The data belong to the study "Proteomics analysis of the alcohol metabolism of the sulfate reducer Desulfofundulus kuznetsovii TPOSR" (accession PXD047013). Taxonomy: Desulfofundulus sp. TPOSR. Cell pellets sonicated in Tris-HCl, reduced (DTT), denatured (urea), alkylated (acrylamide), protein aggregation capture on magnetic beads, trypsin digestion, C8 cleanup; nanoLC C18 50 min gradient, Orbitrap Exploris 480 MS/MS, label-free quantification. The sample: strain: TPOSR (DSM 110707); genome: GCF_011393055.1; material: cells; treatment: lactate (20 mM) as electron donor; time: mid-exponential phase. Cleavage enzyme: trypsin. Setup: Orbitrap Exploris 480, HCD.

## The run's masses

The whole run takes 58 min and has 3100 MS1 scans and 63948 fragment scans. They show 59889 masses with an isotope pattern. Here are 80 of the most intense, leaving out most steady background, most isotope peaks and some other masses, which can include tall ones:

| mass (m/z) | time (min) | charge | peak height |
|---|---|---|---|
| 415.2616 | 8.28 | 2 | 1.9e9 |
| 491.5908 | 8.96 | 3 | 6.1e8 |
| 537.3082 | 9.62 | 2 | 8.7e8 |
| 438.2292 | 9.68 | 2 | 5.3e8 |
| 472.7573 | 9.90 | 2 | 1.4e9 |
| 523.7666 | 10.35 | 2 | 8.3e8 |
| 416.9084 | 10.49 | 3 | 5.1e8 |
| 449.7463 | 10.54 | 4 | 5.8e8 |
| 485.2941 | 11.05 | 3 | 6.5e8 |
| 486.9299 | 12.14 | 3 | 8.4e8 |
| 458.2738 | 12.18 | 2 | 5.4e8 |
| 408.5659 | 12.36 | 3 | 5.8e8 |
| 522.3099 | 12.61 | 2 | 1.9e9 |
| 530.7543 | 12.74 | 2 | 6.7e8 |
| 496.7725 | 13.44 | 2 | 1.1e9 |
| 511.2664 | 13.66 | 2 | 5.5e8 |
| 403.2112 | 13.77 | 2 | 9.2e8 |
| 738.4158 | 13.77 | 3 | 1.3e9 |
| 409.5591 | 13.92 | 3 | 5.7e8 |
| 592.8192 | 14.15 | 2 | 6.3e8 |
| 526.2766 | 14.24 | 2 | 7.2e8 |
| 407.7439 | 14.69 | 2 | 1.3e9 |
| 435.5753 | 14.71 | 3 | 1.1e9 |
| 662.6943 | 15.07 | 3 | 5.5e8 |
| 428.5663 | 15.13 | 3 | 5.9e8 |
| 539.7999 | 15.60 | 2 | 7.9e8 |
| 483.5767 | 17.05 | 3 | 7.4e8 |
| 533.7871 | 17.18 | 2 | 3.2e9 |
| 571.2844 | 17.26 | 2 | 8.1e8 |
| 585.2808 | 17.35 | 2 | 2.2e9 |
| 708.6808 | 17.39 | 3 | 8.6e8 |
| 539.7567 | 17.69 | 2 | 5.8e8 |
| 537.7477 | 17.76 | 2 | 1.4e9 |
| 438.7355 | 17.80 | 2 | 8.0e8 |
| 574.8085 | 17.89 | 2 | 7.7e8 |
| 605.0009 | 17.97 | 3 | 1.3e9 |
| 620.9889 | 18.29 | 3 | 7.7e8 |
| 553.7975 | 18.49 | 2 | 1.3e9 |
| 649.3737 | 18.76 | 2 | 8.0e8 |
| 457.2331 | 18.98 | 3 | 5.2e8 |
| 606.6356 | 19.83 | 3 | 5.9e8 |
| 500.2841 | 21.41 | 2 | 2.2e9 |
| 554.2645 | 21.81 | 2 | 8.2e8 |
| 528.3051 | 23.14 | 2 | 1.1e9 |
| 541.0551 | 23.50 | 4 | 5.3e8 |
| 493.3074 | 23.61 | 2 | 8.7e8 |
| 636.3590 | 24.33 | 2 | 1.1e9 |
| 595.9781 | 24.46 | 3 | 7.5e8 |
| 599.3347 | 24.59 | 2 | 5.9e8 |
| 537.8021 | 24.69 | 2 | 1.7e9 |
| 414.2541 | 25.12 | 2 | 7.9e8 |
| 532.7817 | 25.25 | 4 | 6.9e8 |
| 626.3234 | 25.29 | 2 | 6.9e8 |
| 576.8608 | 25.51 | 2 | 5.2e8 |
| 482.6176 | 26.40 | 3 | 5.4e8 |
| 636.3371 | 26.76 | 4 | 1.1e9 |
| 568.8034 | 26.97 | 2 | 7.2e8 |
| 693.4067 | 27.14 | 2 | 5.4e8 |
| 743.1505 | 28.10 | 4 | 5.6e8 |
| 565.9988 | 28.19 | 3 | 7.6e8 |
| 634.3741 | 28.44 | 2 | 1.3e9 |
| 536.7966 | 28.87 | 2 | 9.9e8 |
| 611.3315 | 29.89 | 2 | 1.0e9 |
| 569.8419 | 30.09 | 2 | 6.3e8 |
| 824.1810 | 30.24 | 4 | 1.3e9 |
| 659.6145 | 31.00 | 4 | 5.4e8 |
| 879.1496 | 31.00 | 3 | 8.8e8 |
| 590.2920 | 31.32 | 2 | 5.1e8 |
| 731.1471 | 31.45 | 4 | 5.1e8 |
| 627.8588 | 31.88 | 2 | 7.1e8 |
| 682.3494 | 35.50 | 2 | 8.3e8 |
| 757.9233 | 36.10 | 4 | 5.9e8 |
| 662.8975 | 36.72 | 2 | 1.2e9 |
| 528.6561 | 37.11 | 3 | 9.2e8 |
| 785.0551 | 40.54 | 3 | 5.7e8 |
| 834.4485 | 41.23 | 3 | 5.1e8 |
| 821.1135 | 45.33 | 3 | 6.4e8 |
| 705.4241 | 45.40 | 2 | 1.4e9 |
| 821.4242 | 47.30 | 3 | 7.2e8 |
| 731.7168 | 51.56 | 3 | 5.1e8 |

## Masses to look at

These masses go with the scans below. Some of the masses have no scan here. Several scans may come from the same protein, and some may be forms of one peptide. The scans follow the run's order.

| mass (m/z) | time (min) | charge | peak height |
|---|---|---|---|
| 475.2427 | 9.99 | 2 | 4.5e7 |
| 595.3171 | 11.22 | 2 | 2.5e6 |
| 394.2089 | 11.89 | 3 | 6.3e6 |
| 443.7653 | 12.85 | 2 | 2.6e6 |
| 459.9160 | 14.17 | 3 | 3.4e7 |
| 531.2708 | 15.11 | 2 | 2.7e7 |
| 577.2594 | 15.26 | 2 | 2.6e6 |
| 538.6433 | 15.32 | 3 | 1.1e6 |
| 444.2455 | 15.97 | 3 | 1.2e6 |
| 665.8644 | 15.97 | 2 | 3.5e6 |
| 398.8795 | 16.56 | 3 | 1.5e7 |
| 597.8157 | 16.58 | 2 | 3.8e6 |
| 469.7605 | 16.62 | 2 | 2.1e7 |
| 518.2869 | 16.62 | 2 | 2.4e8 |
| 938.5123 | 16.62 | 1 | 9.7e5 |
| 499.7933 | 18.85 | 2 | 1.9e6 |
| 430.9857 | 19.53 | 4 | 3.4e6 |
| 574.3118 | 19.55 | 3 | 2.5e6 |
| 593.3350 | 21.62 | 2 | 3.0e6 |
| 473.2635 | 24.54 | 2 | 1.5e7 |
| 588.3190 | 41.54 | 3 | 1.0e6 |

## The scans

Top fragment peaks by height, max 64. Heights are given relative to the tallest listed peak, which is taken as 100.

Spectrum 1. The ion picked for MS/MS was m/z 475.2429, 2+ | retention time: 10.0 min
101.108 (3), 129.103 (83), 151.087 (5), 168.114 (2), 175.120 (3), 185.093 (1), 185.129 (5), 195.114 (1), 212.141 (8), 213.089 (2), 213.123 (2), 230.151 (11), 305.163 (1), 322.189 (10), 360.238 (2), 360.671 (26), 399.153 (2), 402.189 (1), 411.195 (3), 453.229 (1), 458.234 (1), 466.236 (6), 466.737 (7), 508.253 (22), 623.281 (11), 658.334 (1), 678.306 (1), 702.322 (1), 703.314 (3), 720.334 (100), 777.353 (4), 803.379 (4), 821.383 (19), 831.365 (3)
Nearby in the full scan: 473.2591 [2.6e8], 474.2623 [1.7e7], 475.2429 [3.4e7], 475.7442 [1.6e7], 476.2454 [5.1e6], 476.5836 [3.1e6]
Matched peaks:
175.120 y1+ +R
322.189 y2+ +F
508.253 y4+ +GE
623.281 y5+ +D
720.334 y6+ +P
360.671 y6++
821.383 y7+ +T
411.195 y7++
230.151 b2+ +KT
305.163 y2-NH3+
702.322 y6-H2O+
703.314 y6-NH3+
803.379 y7-H2O+
402.189 y7-H2O++
212.141 b2-H2O+
213.123 b2-NH3+
101.108 a1+
466.236 p-H2O++
185.093 int PD-CO
213.089 int PD
399.153 int PDGE
466.737 p-H2O++ isotope
Candidate: KTPDGEFR
Probability: 99%
Protein: Putative septation protein SpoVG (spoVG, A0A1M6CUM7, Desulfofundulus thermosubterraneus)

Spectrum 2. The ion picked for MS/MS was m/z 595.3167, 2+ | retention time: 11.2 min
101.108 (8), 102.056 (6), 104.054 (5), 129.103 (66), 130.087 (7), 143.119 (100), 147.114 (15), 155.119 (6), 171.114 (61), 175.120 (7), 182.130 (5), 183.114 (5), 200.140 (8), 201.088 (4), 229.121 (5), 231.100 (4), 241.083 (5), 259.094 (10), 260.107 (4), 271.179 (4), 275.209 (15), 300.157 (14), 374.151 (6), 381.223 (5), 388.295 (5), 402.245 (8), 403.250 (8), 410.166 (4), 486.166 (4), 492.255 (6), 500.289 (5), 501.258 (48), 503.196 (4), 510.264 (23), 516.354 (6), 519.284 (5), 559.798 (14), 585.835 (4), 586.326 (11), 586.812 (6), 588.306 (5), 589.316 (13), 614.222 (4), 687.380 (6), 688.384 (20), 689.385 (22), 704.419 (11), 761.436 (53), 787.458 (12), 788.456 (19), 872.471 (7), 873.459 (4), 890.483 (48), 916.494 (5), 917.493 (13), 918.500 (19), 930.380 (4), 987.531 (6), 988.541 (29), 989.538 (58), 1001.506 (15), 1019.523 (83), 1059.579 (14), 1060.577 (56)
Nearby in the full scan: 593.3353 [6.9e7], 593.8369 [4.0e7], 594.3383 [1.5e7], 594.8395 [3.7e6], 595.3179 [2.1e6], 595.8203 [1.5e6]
Matched peaks:
147.114 y1+ +K
275.209 y2+ +K
388.295 y3+ +I
516.354 y4+ +Q
704.419 y6+ +GM
761.436 y7+ +G
381.223 y7++
890.483 y8+ +E
1019.523 y9+ +E
510.264 y9++
559.798 y10++ +V
171.114 b2+ +AV
300.157 b3+ +E
129.103 y1-H2O+
130.087 y1-NH3+
687.380 y6-NH3+
872.471 y8-H2O+
873.459 y8-NH3+
1001.506 y9-H2O+
501.258 y9-H2O++
143.119 a2+
586.812 p-NH3++
229.121 int VE
231.100 int EE-CO
241.083 int EE-H2O
259.094 int EE
260.107 int MQ
374.151 int GGMQ
101.108 imm K
102.056 imm E
104.054 imm M
Candidate: AVEEGGMQIKK
Probability: 99%
Protein: Uncharacterized protein (SAMN02745219_02948, A0A1M6KQQ0, Desulfofundulus thermosubterraneus)

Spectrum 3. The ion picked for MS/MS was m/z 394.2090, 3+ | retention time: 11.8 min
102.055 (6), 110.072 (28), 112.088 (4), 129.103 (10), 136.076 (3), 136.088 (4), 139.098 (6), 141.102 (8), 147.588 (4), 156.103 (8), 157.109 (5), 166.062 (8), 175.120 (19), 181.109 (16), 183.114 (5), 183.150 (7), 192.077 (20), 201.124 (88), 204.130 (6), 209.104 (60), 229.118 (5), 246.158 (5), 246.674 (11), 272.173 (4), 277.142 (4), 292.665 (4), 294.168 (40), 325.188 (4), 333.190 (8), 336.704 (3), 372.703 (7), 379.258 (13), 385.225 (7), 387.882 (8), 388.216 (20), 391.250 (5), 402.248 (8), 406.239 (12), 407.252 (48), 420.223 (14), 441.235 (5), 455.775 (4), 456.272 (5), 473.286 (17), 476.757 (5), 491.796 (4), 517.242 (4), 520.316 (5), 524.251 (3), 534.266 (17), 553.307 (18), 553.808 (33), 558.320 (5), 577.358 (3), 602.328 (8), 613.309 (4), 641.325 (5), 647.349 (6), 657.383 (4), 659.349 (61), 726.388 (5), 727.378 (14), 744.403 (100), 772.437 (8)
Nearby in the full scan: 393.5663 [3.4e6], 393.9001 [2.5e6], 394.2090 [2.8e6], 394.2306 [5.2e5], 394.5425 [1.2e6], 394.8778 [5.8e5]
Matched peaks:
175.120 y1+ +R
246.158 y2+ +A
333.190 y3+ +S
420.223 y4+ +S
744.403 y7+ +PIN
372.703 y7++
441.235 y8++ +H
476.757 y9++ +A
229.118 b2+ +DI
534.266 b5+ +AHP
647.349 b6+ +I
157.109 y1-H2O+
517.242 y5-NH3+
726.388 y7-H2O+
727.378 y7-NH3+
201.124 a2+
325.188 int PIN
110.072 imm H
112.088 imm R-NH3
Candidate: DIAHPINSSAR
Probability: 99%
Protein: Putative septation protein SpoVG (spoVG, A0A1M6CUM7, Desulfofundulus thermosubterraneus)

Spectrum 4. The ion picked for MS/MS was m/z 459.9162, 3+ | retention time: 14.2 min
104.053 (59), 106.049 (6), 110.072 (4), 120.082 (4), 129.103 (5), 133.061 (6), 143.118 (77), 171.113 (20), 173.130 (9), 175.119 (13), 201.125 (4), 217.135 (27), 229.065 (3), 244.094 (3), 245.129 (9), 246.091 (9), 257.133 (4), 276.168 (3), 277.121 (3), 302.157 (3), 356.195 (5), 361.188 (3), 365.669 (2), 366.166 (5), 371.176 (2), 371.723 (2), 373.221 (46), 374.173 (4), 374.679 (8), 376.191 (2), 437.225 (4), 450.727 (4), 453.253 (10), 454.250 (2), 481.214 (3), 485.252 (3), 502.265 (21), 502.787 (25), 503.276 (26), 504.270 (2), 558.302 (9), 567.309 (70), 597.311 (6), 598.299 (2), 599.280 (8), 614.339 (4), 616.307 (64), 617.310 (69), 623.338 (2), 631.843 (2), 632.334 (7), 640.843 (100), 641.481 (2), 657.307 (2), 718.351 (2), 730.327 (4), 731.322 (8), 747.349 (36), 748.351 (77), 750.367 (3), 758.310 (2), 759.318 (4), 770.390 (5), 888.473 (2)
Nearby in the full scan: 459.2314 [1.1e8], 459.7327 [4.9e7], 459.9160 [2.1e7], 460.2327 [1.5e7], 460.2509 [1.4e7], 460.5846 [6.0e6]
Matched peaks:
175.119 y1+ +R
361.188 y3+ +GE
614.339 y5+ +PR
371.723 y6++ +K
453.253 y7++ +Y
502.787 y8++ +V
567.309 y9++ +E
640.843 y10++ +F
245.129 b2+ +PF
374.173 b3+ +E
597.311 y5-NH3+
888.473 y7-NH3+
558.302 y9-H2O++
631.843 y10-H2O++
632.334 y10-NH3++
217.135 a2+
376.191 int FEV
120.082 imm F
Candidate: PFEVYKPRGER
Probability: 99%
Protein: Uncharacterized protein (SAMN02745219_02948, A0A1M6KQQ0, Desulfofundulus thermosubterraneus)
Probable co-eluting peptide: GLMNEPTR [z=2] - b2+ 171.113, y2+ 276.168, b3+ 302.157, y3+ 373.221, y4+ 502.265, y5+ 616.307, y6+ 747.349

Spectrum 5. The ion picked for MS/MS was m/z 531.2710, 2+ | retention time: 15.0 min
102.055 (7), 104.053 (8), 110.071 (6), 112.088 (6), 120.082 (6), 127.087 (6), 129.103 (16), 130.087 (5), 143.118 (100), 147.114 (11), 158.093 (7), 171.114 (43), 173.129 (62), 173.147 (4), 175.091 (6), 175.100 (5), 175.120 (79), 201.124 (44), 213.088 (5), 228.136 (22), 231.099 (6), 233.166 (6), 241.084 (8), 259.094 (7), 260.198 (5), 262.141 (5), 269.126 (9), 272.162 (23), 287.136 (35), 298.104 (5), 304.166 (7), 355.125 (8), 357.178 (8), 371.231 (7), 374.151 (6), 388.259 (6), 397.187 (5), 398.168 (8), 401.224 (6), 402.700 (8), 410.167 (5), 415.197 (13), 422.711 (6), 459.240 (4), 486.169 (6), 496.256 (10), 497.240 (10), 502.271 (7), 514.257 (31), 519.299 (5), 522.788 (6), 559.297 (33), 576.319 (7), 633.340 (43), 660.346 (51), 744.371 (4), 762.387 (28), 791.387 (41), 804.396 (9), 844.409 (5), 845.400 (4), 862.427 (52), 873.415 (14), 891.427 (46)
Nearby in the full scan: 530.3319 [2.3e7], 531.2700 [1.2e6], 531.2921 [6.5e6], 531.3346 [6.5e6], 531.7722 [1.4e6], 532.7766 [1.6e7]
Relative to scan 2, this peptide measures about 128.09 Da lighter. Shared peaks include that scan's b2+ and y1+. Moved by the same mass: that scan's y3+ to 260.198 (y2+ here), y4+ to 388.259 (y3+ here), y6+ to 576.319 (y5+ here), y7+ to 633.340 (y6+ here), y8+ to 762.387 (y7+ here).
Matched peaks:
147.114 y1+ +K
260.198 y2+ +I
388.259 y3+ +Q
519.299 y4+ +M
576.319 y5+ +G
633.340 y6+ +G
762.387 y7+ +E
891.427 y8+ +E
171.114 b2+ +AV
129.103 y1-H2O+
130.087 y1-NH3+
371.231 y3-NH3+
502.271 y4-NH3+
559.297 y5-NH3+
744.371 y7-H2O+
873.415 y8-H2O+
143.118 a2+
272.162 a3+
374.151 int GGMQ
102.055 imm E
104.053 imm M
Candidate: AVEEGGMQIK
Probability: 99%
Protein: Uncharacterized protein (SAMN02745219_02948, A0A1M6KQQ0, Desulfofundulus thermosubterraneus)

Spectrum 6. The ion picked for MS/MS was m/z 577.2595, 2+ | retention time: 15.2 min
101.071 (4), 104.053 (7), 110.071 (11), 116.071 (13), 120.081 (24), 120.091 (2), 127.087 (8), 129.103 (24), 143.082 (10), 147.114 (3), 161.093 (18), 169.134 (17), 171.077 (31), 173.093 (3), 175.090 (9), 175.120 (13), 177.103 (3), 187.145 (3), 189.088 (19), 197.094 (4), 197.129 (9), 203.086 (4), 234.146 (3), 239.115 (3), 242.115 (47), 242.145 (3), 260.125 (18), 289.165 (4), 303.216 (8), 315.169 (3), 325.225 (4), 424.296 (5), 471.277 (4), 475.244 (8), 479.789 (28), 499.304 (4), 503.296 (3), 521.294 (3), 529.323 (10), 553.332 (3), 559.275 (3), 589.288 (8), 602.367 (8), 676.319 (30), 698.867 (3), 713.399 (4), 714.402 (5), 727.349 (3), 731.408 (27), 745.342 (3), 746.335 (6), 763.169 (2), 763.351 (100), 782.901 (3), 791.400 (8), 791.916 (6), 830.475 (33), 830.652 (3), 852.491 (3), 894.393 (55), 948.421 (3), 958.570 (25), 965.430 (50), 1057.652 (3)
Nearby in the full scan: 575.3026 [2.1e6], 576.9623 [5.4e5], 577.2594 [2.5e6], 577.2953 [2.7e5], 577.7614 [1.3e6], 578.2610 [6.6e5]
Matched peaks:
175.120 y1+ +R
289.165 y2+ +N
475.244 y3+ +W
589.288 y4+ +N
676.319 y5+ +S
763.351 y6+ +S
894.393 y7+ +M
965.430 y8+ +A
189.088 b2+ +ST
260.125 b3+ +A
745.342 y6-H2O+
171.077 b2-H2O+
242.115 b3-H2O+
161.093 a2+
173.093 int TA
175.090 int AM-CO
203.086 int AM
104.053 imm M
Candidate: STAMSSNWNR
Probability: 99%
Protein: Transcriptional regulator, CarD family (SAMN02745219_01603, A0A1M6G2L5, Desulfofundulus thermosubterraneus)

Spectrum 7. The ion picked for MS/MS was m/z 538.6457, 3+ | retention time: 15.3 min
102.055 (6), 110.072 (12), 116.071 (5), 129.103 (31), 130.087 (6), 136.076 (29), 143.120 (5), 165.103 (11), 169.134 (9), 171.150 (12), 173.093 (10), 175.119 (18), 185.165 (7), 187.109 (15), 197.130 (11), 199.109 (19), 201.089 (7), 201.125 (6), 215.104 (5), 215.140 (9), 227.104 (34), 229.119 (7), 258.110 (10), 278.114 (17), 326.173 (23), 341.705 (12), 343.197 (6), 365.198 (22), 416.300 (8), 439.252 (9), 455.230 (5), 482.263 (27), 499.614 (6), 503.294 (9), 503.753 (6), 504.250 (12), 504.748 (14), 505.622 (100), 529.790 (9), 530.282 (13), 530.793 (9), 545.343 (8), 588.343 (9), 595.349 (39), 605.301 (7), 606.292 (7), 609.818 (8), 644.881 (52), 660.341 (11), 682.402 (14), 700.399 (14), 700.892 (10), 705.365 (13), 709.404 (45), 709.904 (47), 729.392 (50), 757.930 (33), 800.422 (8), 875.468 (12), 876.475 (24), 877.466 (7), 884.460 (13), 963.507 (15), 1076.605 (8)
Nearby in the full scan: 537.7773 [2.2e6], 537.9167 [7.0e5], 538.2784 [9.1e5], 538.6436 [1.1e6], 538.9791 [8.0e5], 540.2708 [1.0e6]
Matched peaks:
175.119 y1+ +R
416.300 y3+ +KI
545.343 y4+ +E
682.402 y5+ +H
341.705 y5++
876.475 y7+ +GH
963.507 y8+ +S
482.263 y8++
1076.605 y9+ +L
595.349 y10++ +L
644.881 y11++ +V
709.404 y12++ +E
757.930 y13++ +P
505.622 y13+++
197.130 b2+ +VP
326.173 b3+ +E
700.399 y12-H2O++
700.892 y12-NH3++
169.134 a2+
102.055 imm E
110.072 imm H
709.904 y12++ isotope
Candidate: VPEVLLSGHHEKIR
Probability: 99%
Protein: tRNA (guanine-N(1)-)-methyltransferase (trmD, A0A1M6KUN3, Desulfofundulus thermosubterraneus)

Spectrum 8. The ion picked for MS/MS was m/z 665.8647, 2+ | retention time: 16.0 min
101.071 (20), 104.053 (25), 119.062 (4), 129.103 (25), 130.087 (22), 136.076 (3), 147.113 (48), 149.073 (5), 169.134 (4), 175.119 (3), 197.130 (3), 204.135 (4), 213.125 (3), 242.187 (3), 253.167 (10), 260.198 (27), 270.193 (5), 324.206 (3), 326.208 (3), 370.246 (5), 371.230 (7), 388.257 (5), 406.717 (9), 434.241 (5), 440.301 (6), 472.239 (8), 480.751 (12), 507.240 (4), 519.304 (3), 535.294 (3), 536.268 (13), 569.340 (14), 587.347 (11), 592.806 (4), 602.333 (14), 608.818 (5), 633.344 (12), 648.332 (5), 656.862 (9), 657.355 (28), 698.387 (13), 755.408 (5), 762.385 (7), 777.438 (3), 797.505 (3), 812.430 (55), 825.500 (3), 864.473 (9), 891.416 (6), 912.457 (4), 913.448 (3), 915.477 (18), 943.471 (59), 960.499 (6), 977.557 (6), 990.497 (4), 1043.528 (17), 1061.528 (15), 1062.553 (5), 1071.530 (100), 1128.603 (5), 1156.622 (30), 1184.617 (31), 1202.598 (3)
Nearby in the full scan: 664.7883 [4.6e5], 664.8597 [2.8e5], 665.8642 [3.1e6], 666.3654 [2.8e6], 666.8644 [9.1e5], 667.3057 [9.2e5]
Against scan 5, the neutral mass is about 269.19 Da heavier. The peaks in common include scan 5's y1+, y2+, y3+, y6+ and y7+. Moved by the same mass: scan 5's b2+ to 440.301 (b4+ here).
Matched peaks:
147.113 y1+ +K
260.198 y2+ +I
388.257 y3+ +Q
633.344 y6+ +GGM
762.385 y7+ +E
990.497 y9+ +VE
1061.528 y10+ +A
270.193 b2+ +IR
440.301 b4+ +AV
569.340 b5+ +E
698.387 b6+ +E
755.408 b7+ +G
812.430 b8+ +G
406.717 b8++
943.471 b9+ +M
472.239 b9++
1071.530 b10+ +Q
536.268 b10++
1184.617 b11+ +I
592.806 b11++
129.103 y1-H2O+
130.087 y1-NH3+
242.187 y2-H2O+
370.246 y3-H2O+
371.230 y3-NH3+
1043.528 y10-H2O+
253.167 b2-NH3+
324.206 b3-NH3+
915.477 a9+
1156.622 a11+
656.862 p-H2O++
657.355 p-NH3++
101.071 imm Q
104.053 imm M
Candidate: IRAVEEGGMQIK
Probability: 99%
Protein: Uncharacterized protein (SAMN02745219_02948, A0A1M6KQQ0, Desulfofundulus thermosubterraneus)

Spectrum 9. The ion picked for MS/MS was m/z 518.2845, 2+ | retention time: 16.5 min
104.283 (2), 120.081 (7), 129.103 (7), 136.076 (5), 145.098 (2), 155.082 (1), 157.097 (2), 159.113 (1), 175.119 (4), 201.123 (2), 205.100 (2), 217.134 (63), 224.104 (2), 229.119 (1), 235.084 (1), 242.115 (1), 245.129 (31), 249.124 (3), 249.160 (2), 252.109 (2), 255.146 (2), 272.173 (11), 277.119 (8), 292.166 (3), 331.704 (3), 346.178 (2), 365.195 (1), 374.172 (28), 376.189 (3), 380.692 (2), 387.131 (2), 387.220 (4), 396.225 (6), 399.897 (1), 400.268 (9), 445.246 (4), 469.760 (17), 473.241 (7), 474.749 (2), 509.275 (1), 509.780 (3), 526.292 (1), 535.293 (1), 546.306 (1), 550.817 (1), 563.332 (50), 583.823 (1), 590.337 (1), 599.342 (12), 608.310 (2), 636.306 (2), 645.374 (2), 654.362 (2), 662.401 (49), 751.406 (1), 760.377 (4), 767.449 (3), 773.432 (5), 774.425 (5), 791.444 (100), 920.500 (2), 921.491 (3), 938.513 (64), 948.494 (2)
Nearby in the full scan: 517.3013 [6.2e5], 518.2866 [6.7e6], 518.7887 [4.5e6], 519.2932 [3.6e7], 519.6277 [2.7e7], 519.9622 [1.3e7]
Against scan 4, the neutral mass is about 342.17 Da lighter. Shared peaks include that scan's b2+, b3+ and y1+. Shifted by that mass, divided by the ion's charge: that scan's y5+ to 272.173 (y2+ here), y8++ to 331.704 (y5++ here), y9++ to 396.225 (y6++ here), y10++ to 469.760 (y7++ here).
Matched peaks:
175.119 y1+ +R
272.173 y2+ +P
400.268 y3+ +K
563.332 y4+ +Y
662.401 y5+ +V
331.704 y5++
791.444 y6+ +E
396.225 y6++
938.513 y7+ +F
469.760 y7++
245.129 b2+ +PF
374.172 b3+ +E
473.241 b4+ +V
636.306 b5+ +Y
255.146 y2-NH3+
546.306 y4-NH3+
645.374 y5-NH3+
773.432 y6-H2O+
387.220 y6-H2O++
920.500 y7-H2O+
921.491 y7-NH3+
217.134 a2+
346.178 a3+
445.246 a4+
608.310 a5+
201.123 int EV-CO
229.119 int EV
249.124 int FE-CO
277.119 int FE
292.166 int YK
376.189 int FEV
120.081 imm F
136.076 imm Y
Candidate: PFEVYKPR
Probability: 90%
Protein: Uncharacterized protein (SAMN02745219_02948, A0A1M6KQQ0, Desulfofundulus thermosubterraneus)

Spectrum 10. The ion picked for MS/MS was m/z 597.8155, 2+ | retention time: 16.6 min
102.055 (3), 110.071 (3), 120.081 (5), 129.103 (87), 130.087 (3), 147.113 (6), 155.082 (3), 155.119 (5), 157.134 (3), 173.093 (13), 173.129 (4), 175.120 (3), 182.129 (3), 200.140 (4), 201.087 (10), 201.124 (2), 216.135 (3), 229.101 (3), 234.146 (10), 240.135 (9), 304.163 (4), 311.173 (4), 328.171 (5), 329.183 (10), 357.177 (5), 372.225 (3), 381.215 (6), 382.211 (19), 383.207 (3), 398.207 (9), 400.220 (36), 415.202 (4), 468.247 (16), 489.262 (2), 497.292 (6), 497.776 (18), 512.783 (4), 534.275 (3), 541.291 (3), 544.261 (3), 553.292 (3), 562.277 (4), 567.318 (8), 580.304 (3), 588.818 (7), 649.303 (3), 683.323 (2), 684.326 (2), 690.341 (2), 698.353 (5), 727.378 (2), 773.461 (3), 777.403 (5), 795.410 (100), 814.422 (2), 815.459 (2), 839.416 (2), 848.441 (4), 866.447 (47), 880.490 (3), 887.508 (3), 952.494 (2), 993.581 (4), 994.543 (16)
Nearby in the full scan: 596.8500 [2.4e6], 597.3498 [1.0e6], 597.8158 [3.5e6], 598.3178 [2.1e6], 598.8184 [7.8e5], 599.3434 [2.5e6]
Matched peaks:
147.113 y1+ +K
234.146 y2+ +S
381.215 y3+ +F
468.247 y4+ +S
567.318 y5+ +V
698.353 y6+ +M
795.410 y7+ +P
398.207 y7++
866.447 y8+ +A
994.543 y9+ +K
497.776 y9++
201.087 b2+ +AE
329.183 b3+ +K
400.220 b4+ +A
727.378 b7+ +PMV
814.422 b8+ +S
129.103 y1-H2O+
130.087 y1-NH3+
216.135 y2-H2O+
777.403 y7-H2O+
848.441 y8-H2O+
489.262 y9-NH3++
553.292 y10-H2O++
311.173 b3-H2O+
382.211 b4-H2O+
240.135 b5-H2O++
173.093 a2+
372.225 a4+
200.140 int KA
229.101 int PM
328.171 int PMV
415.202 int PMVS
649.303 int PMVSFS
102.055 imm E
120.081 imm F
Candidate: AEKAPMVSFSK
Probability: 99%
Protein: Uncharacterized protein (SAMN02745219_02948, A0A1M6KQQ0, Desulfofundulus thermosubterraneus)

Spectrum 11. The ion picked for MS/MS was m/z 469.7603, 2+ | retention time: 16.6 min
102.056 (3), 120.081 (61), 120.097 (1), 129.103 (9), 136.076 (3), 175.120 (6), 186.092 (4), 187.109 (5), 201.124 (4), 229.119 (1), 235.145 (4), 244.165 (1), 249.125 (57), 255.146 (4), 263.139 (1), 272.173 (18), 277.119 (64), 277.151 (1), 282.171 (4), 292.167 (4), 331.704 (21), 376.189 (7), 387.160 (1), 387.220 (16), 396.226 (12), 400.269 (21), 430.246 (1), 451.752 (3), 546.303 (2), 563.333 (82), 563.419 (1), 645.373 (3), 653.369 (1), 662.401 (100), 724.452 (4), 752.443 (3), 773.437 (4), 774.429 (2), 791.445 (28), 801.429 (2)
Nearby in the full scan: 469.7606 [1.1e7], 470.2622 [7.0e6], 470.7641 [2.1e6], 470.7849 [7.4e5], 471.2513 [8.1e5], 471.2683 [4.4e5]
Against scan 9, this peptide measures about 97.05 Da lighter. The two peak together, so the shorter may have broken off the longer in the ion source. Shared peaks include that scan's y1+, y2+, y3+, y4+, y5+, y5++, y6+ and y6++. Moved by the same mass: scan 9's b3+ to 277.119 (b2+ here), b4+ to 376.189 (b3+ here).
Matched peaks:
175.120 y1+ +R
272.173 y2+ +P
400.269 y3+ +K
563.333 y4+ +Y
282.171 y4++
662.401 y5+ +V
331.704 y5++
791.445 y6+ +E
396.226 y6++
277.119 b2+ +FE
376.189 b3+ +V
255.146 y2-NH3+
546.303 y4-NH3+
645.373 y5-NH3+
773.437 y6-H2O+
387.220 y6-H2O++
249.125 a2+
201.124 int EV-CO
229.119 int EV
235.145 int VY-CO
263.139 int VY
292.167 int YK
102.056 imm E
120.081 imm F
136.076 imm Y
Candidate: FEVYKPR
Probability: 99%
Protein: Uncharacterized protein (SAMN02745219_02948, A0A1M6KQQ0, Desulfofundulus thermosubterraneus)

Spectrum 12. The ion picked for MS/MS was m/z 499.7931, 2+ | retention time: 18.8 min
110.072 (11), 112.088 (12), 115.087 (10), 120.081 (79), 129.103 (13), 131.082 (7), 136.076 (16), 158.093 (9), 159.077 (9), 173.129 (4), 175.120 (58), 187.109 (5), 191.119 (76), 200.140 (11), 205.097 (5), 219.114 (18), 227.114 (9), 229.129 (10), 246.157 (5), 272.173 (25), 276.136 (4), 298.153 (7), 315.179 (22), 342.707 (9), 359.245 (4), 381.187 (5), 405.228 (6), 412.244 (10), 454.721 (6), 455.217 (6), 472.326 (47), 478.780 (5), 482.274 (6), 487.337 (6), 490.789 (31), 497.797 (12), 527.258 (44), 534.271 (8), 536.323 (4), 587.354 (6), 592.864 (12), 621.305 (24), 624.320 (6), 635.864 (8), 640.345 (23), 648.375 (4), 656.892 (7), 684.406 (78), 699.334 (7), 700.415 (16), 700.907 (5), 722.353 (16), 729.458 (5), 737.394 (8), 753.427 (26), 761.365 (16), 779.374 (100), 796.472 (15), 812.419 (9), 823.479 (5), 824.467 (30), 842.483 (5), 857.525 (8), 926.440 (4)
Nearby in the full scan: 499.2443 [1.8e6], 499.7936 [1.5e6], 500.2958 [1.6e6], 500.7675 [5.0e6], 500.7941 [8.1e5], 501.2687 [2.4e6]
Matched peaks:
175.120 y1+ +R
246.157 y2+ +A
359.245 y3+ +L
472.326 y4+ +L
587.354 y5+ +D
684.406 y6+ +P
342.707 y6++
159.077 b2+ +AS
315.179 b3+ +R
527.258 b5+ +PD
640.345 b6+ +L
753.427 b7+ +L
824.467 b8+ +A
158.093 y1-NH3+
229.129 y2-NH3+
823.479 y7-NH3+
412.244 y7-NH3++
298.153 b3-NH3+
131.082 a2+
796.472 a8+
490.789 p-H2O++
482.274 int RPDL
112.088 imm R-NH3
Candidate: ASRPDLLAR
Probability: 99%
Protein: tRNA (guanine-N(1)-)-methyltransferase (trmD, A0A1M6KUN3, Desulfofundulus thermosubterraneus)

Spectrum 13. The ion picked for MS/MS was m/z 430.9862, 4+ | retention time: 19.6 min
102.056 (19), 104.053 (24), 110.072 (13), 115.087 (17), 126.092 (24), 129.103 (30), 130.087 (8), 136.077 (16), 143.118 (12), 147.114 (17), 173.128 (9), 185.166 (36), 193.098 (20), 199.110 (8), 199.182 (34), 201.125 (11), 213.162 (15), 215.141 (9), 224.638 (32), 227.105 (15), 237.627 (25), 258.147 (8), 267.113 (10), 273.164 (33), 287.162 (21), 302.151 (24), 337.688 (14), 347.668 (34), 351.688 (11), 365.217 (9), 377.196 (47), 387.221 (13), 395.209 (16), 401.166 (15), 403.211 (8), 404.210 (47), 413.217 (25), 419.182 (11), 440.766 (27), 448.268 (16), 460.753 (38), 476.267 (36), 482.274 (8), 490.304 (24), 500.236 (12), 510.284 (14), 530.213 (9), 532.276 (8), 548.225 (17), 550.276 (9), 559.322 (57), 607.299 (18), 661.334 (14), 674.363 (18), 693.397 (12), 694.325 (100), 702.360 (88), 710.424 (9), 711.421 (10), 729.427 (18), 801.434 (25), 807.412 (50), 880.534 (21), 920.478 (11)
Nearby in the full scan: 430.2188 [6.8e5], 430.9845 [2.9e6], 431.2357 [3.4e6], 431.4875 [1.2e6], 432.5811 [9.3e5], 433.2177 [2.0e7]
Matched peaks:
147.114 y1+ +K
413.217 y3+ +HE
550.276 y4+ +H
607.299 y5+ +G
694.325 y6+ +S
347.668 y6++
807.412 y7+ +L
404.210 y7++
460.753 y8++ +L
510.284 y9++ +V
377.196 b3+ +GYR
476.267 b4+ +V
287.162 b5++ +P
702.360 b6+ +E
351.688 b6++
801.434 b7+ +V
129.103 y1-H2O+
130.087 y1-NH3+
258.147 y2-H2O+
395.209 y3-H2O+
193.098 a2+
448.268 a4+
674.363 a6+
173.128 int LS-CO
185.166 int VL-CO
199.110 int PE-CO
201.125 int LS
213.162 int VL
227.105 int PE
419.182 int SGHH
482.274 int RVPE
102.056 imm E
110.072 imm H
136.077 imm Y
Candidate: GYRVPEVLLSGHHEK
Probability: 99%
Protein: tRNA (guanine-N(1)-)-methyltransferase (trmD, A0A1M6KUN3, Desulfofundulus thermosubterraneus)

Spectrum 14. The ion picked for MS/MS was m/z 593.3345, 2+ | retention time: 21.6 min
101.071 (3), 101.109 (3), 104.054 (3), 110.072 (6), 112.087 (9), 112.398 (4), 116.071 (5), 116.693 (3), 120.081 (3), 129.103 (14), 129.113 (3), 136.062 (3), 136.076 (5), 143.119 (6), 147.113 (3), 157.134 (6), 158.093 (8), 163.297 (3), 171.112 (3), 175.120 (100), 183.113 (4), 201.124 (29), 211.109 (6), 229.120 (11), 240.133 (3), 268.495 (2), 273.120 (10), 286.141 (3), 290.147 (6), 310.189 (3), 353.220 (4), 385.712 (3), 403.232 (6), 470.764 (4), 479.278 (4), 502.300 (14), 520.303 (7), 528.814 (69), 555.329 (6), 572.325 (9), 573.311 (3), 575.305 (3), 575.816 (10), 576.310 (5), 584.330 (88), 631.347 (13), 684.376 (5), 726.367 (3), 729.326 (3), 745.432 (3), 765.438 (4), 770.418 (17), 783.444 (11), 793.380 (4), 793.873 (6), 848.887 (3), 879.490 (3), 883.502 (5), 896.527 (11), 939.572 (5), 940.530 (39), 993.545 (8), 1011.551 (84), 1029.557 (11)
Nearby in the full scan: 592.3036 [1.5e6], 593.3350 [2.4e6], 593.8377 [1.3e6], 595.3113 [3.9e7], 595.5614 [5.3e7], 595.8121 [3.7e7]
Matched peaks:
175.120 y1+ +R
290.147 y2+ +D
403.232 y3+ +I
502.300 y4+ +V
631.347 y5+ +E
479.278 y8++ +GLR
528.814 y9++ +V
229.120 b2+ +EV
286.141 b3+ +G
555.329 b5+ +LR
684.376 b6+ +E
783.444 b7+ +V
896.527 b8+ +I
1011.551 b9+ +D
158.093 y1-NH3+
273.120 y2-NH3+
770.418 y6-NH3+
385.712 y6-NH3++
883.502 y7-NH3+
940.530 y8-NH3+
470.764 y8-NH3++
520.303 y9-NH3++
211.109 b2-H2O+
765.438 b7-H2O+
879.490 b8-NH3+
993.545 b9-H2O+
201.124 a2+
584.330 p-H2O++
143.119 int GL-CO
171.112 int GL
112.087 imm R-NH3
129.113 imm R
Candidate: EVGLREVIDR
Probability: 99%
Protein: Transcriptional regulator, CarD family (SAMN02745219_01603, A0A1M6G2L5, Desulfofundulus thermosubterraneus)

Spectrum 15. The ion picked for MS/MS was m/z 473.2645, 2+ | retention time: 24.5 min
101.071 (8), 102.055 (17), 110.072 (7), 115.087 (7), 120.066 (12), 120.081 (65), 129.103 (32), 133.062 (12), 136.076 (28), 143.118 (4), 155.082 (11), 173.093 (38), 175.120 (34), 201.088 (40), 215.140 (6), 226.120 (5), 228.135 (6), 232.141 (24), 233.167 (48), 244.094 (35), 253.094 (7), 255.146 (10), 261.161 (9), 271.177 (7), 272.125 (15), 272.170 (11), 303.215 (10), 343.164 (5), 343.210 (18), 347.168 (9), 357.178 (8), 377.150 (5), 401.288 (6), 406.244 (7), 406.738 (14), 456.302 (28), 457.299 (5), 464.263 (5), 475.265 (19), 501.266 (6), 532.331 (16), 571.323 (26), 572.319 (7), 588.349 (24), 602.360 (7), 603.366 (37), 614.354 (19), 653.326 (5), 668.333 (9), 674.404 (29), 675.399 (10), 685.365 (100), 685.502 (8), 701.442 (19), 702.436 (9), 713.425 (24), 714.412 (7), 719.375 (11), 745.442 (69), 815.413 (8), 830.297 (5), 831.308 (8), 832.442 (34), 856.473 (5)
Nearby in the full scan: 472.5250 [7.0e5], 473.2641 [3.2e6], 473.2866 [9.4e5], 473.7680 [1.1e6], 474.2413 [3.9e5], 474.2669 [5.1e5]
Matched peaks:
175.120 y1+ +R
401.288 y3+ +LL
532.331 y4+ +M
603.366 y5+ +A
674.404 y6+ +A
745.442 y7+ +A
201.088 b2+ +AE
272.125 b3+ +A
343.164 b4+ +A
271.177 y2-NH3+
856.473 y8-H2O+
173.093 a2+
464.263 p-H2O++
102.055 imm E
Candidate: AEAAAMLLR
Probability: 98%
Protein: SLH domain-containing protein (GFC01_06525, A0A6N7IPE9, Desulfofundulus thermobenzoicus)

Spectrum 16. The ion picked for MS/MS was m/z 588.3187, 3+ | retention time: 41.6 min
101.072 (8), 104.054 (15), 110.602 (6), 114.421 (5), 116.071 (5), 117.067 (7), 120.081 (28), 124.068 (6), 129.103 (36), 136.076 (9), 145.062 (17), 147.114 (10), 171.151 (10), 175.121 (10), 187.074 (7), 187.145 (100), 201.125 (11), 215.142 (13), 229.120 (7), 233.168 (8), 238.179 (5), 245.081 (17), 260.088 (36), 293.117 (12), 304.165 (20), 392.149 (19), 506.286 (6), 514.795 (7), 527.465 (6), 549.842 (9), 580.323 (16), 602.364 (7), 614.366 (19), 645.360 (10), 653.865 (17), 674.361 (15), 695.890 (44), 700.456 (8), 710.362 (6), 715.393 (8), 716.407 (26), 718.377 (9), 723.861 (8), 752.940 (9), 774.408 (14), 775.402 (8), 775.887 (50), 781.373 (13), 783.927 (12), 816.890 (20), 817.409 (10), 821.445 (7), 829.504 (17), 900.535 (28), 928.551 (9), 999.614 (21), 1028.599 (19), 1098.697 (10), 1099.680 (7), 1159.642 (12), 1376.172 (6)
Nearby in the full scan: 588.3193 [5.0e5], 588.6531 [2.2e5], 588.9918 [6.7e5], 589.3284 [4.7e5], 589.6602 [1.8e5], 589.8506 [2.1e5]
Matched peaks:
147.114 y1+ +K
700.456 y6+
928.551 y8+ +EV
999.614 y9+ +A
1098.697 y10+ +V
549.842 y10++
614.366 y11++ +E
695.890 y12++ +Y
145.062 b2+ +SG
260.088 b3+ +D
129.103 y1-H2O+
201.125 y2-NH3+
117.067 a2+
136.076 imm Y
Candidate: SGDIYEVAEVVRNLAK
Probability: 99%
Protein: Transcriptional regulator, CarD family (SAMN02745219_01603, A0A1M6G2L5, Desulfofundulus thermosubterraneus)

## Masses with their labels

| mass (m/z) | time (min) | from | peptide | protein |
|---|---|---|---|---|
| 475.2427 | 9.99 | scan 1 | KTPDGEFR | spoVG |
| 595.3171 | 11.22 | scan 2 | AVEEGGMQIKK | Uncharacterized protein (A0A1M6KQQ0) |
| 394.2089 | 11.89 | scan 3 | DIAHPINSSAR | spoVG |
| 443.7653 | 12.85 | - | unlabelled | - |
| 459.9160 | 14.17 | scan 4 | PFEVYKPRGER | Uncharacterized protein (A0A1M6KQQ0) |
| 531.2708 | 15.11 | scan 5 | AVEEGGMQIK | Uncharacterized protein (A0A1M6KQQ0) |
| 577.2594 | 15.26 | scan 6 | STAMSSNWNR | Transcriptional regulator, CarD family (A0A1M6G2L5) |
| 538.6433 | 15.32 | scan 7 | VPEVLLSGHHEKIR | trmD |
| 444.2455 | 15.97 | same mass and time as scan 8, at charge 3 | IRAVEEGGMQIK | Uncharacterized protein (A0A1M6KQQ0) |
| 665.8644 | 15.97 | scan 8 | IRAVEEGGMQIK | Uncharacterized protein (A0A1M6KQQ0) |
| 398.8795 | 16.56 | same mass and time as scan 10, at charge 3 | AEKAPMVSFSK | Uncharacterized protein (A0A1M6KQQ0) |
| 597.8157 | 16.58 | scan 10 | AEKAPMVSFSK | Uncharacterized protein (A0A1M6KQQ0) |
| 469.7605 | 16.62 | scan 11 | FEVYKPR | Uncharacterized protein (A0A1M6KQQ0) |
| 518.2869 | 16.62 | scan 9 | PFEVYKPR | Uncharacterized protein (A0A1M6KQQ0) |
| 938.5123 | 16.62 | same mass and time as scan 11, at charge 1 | FEVYKPR | Uncharacterized protein (A0A1M6KQQ0) |
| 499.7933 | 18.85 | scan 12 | ASRPDLLAR | trmD |
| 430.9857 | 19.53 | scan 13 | GYRVPEVLLSGHHEK | trmD |
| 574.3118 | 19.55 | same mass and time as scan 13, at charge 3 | GYRVPEVLLSGHHEK | trmD |
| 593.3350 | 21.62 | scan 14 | EVGLREVIDR | Transcriptional regulator, CarD family (A0A1M6G2L5) |
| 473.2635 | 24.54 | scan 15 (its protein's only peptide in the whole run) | AEAAAMLLR | SLH domain-containing protein (A0A6N7IPE9) (rests on one peptide) |
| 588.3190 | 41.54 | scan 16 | SGDIYEVAEVVRNLAK | Transcriptional regulator, CarD family (A0A1M6G2L5) |

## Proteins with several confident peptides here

- Scans 1 and 3: 2 peptides of Putative septation protein SpoVG (spoVG, A0A1M6CUM7, Desulfofundulus thermosubterraneus). These scans cover residues 51-69 of its 84 residues.
- Scans 2, 4, 5, 8, 9, 10 and 11: 7 peptides of Uncharacterized protein (SAMN02745219_02948, A0A1M6KQQ0, Desulfofundulus thermosubterraneus). These scans cover residues 2-23 and 54-66 of its 108 residues.
- Scans 6, 14 and 16: 3 peptides of Transcriptional regulator, CarD family (SAMN02745219_01603, A0A1M6G2L5, Desulfofundulus thermosubterraneus). These scans cover residues 54-63, 77-86 and 97-112 of its 158 residues.
- Scans 7, 12 and 13: 3 peptides of tRNA (guanine-N(1)-)-methyltransferase (trmD, A0A1M6KUN3, Desulfofundulus thermosubterraneus). These scans cover residues 189-205 and 218-226 of its 252 residues.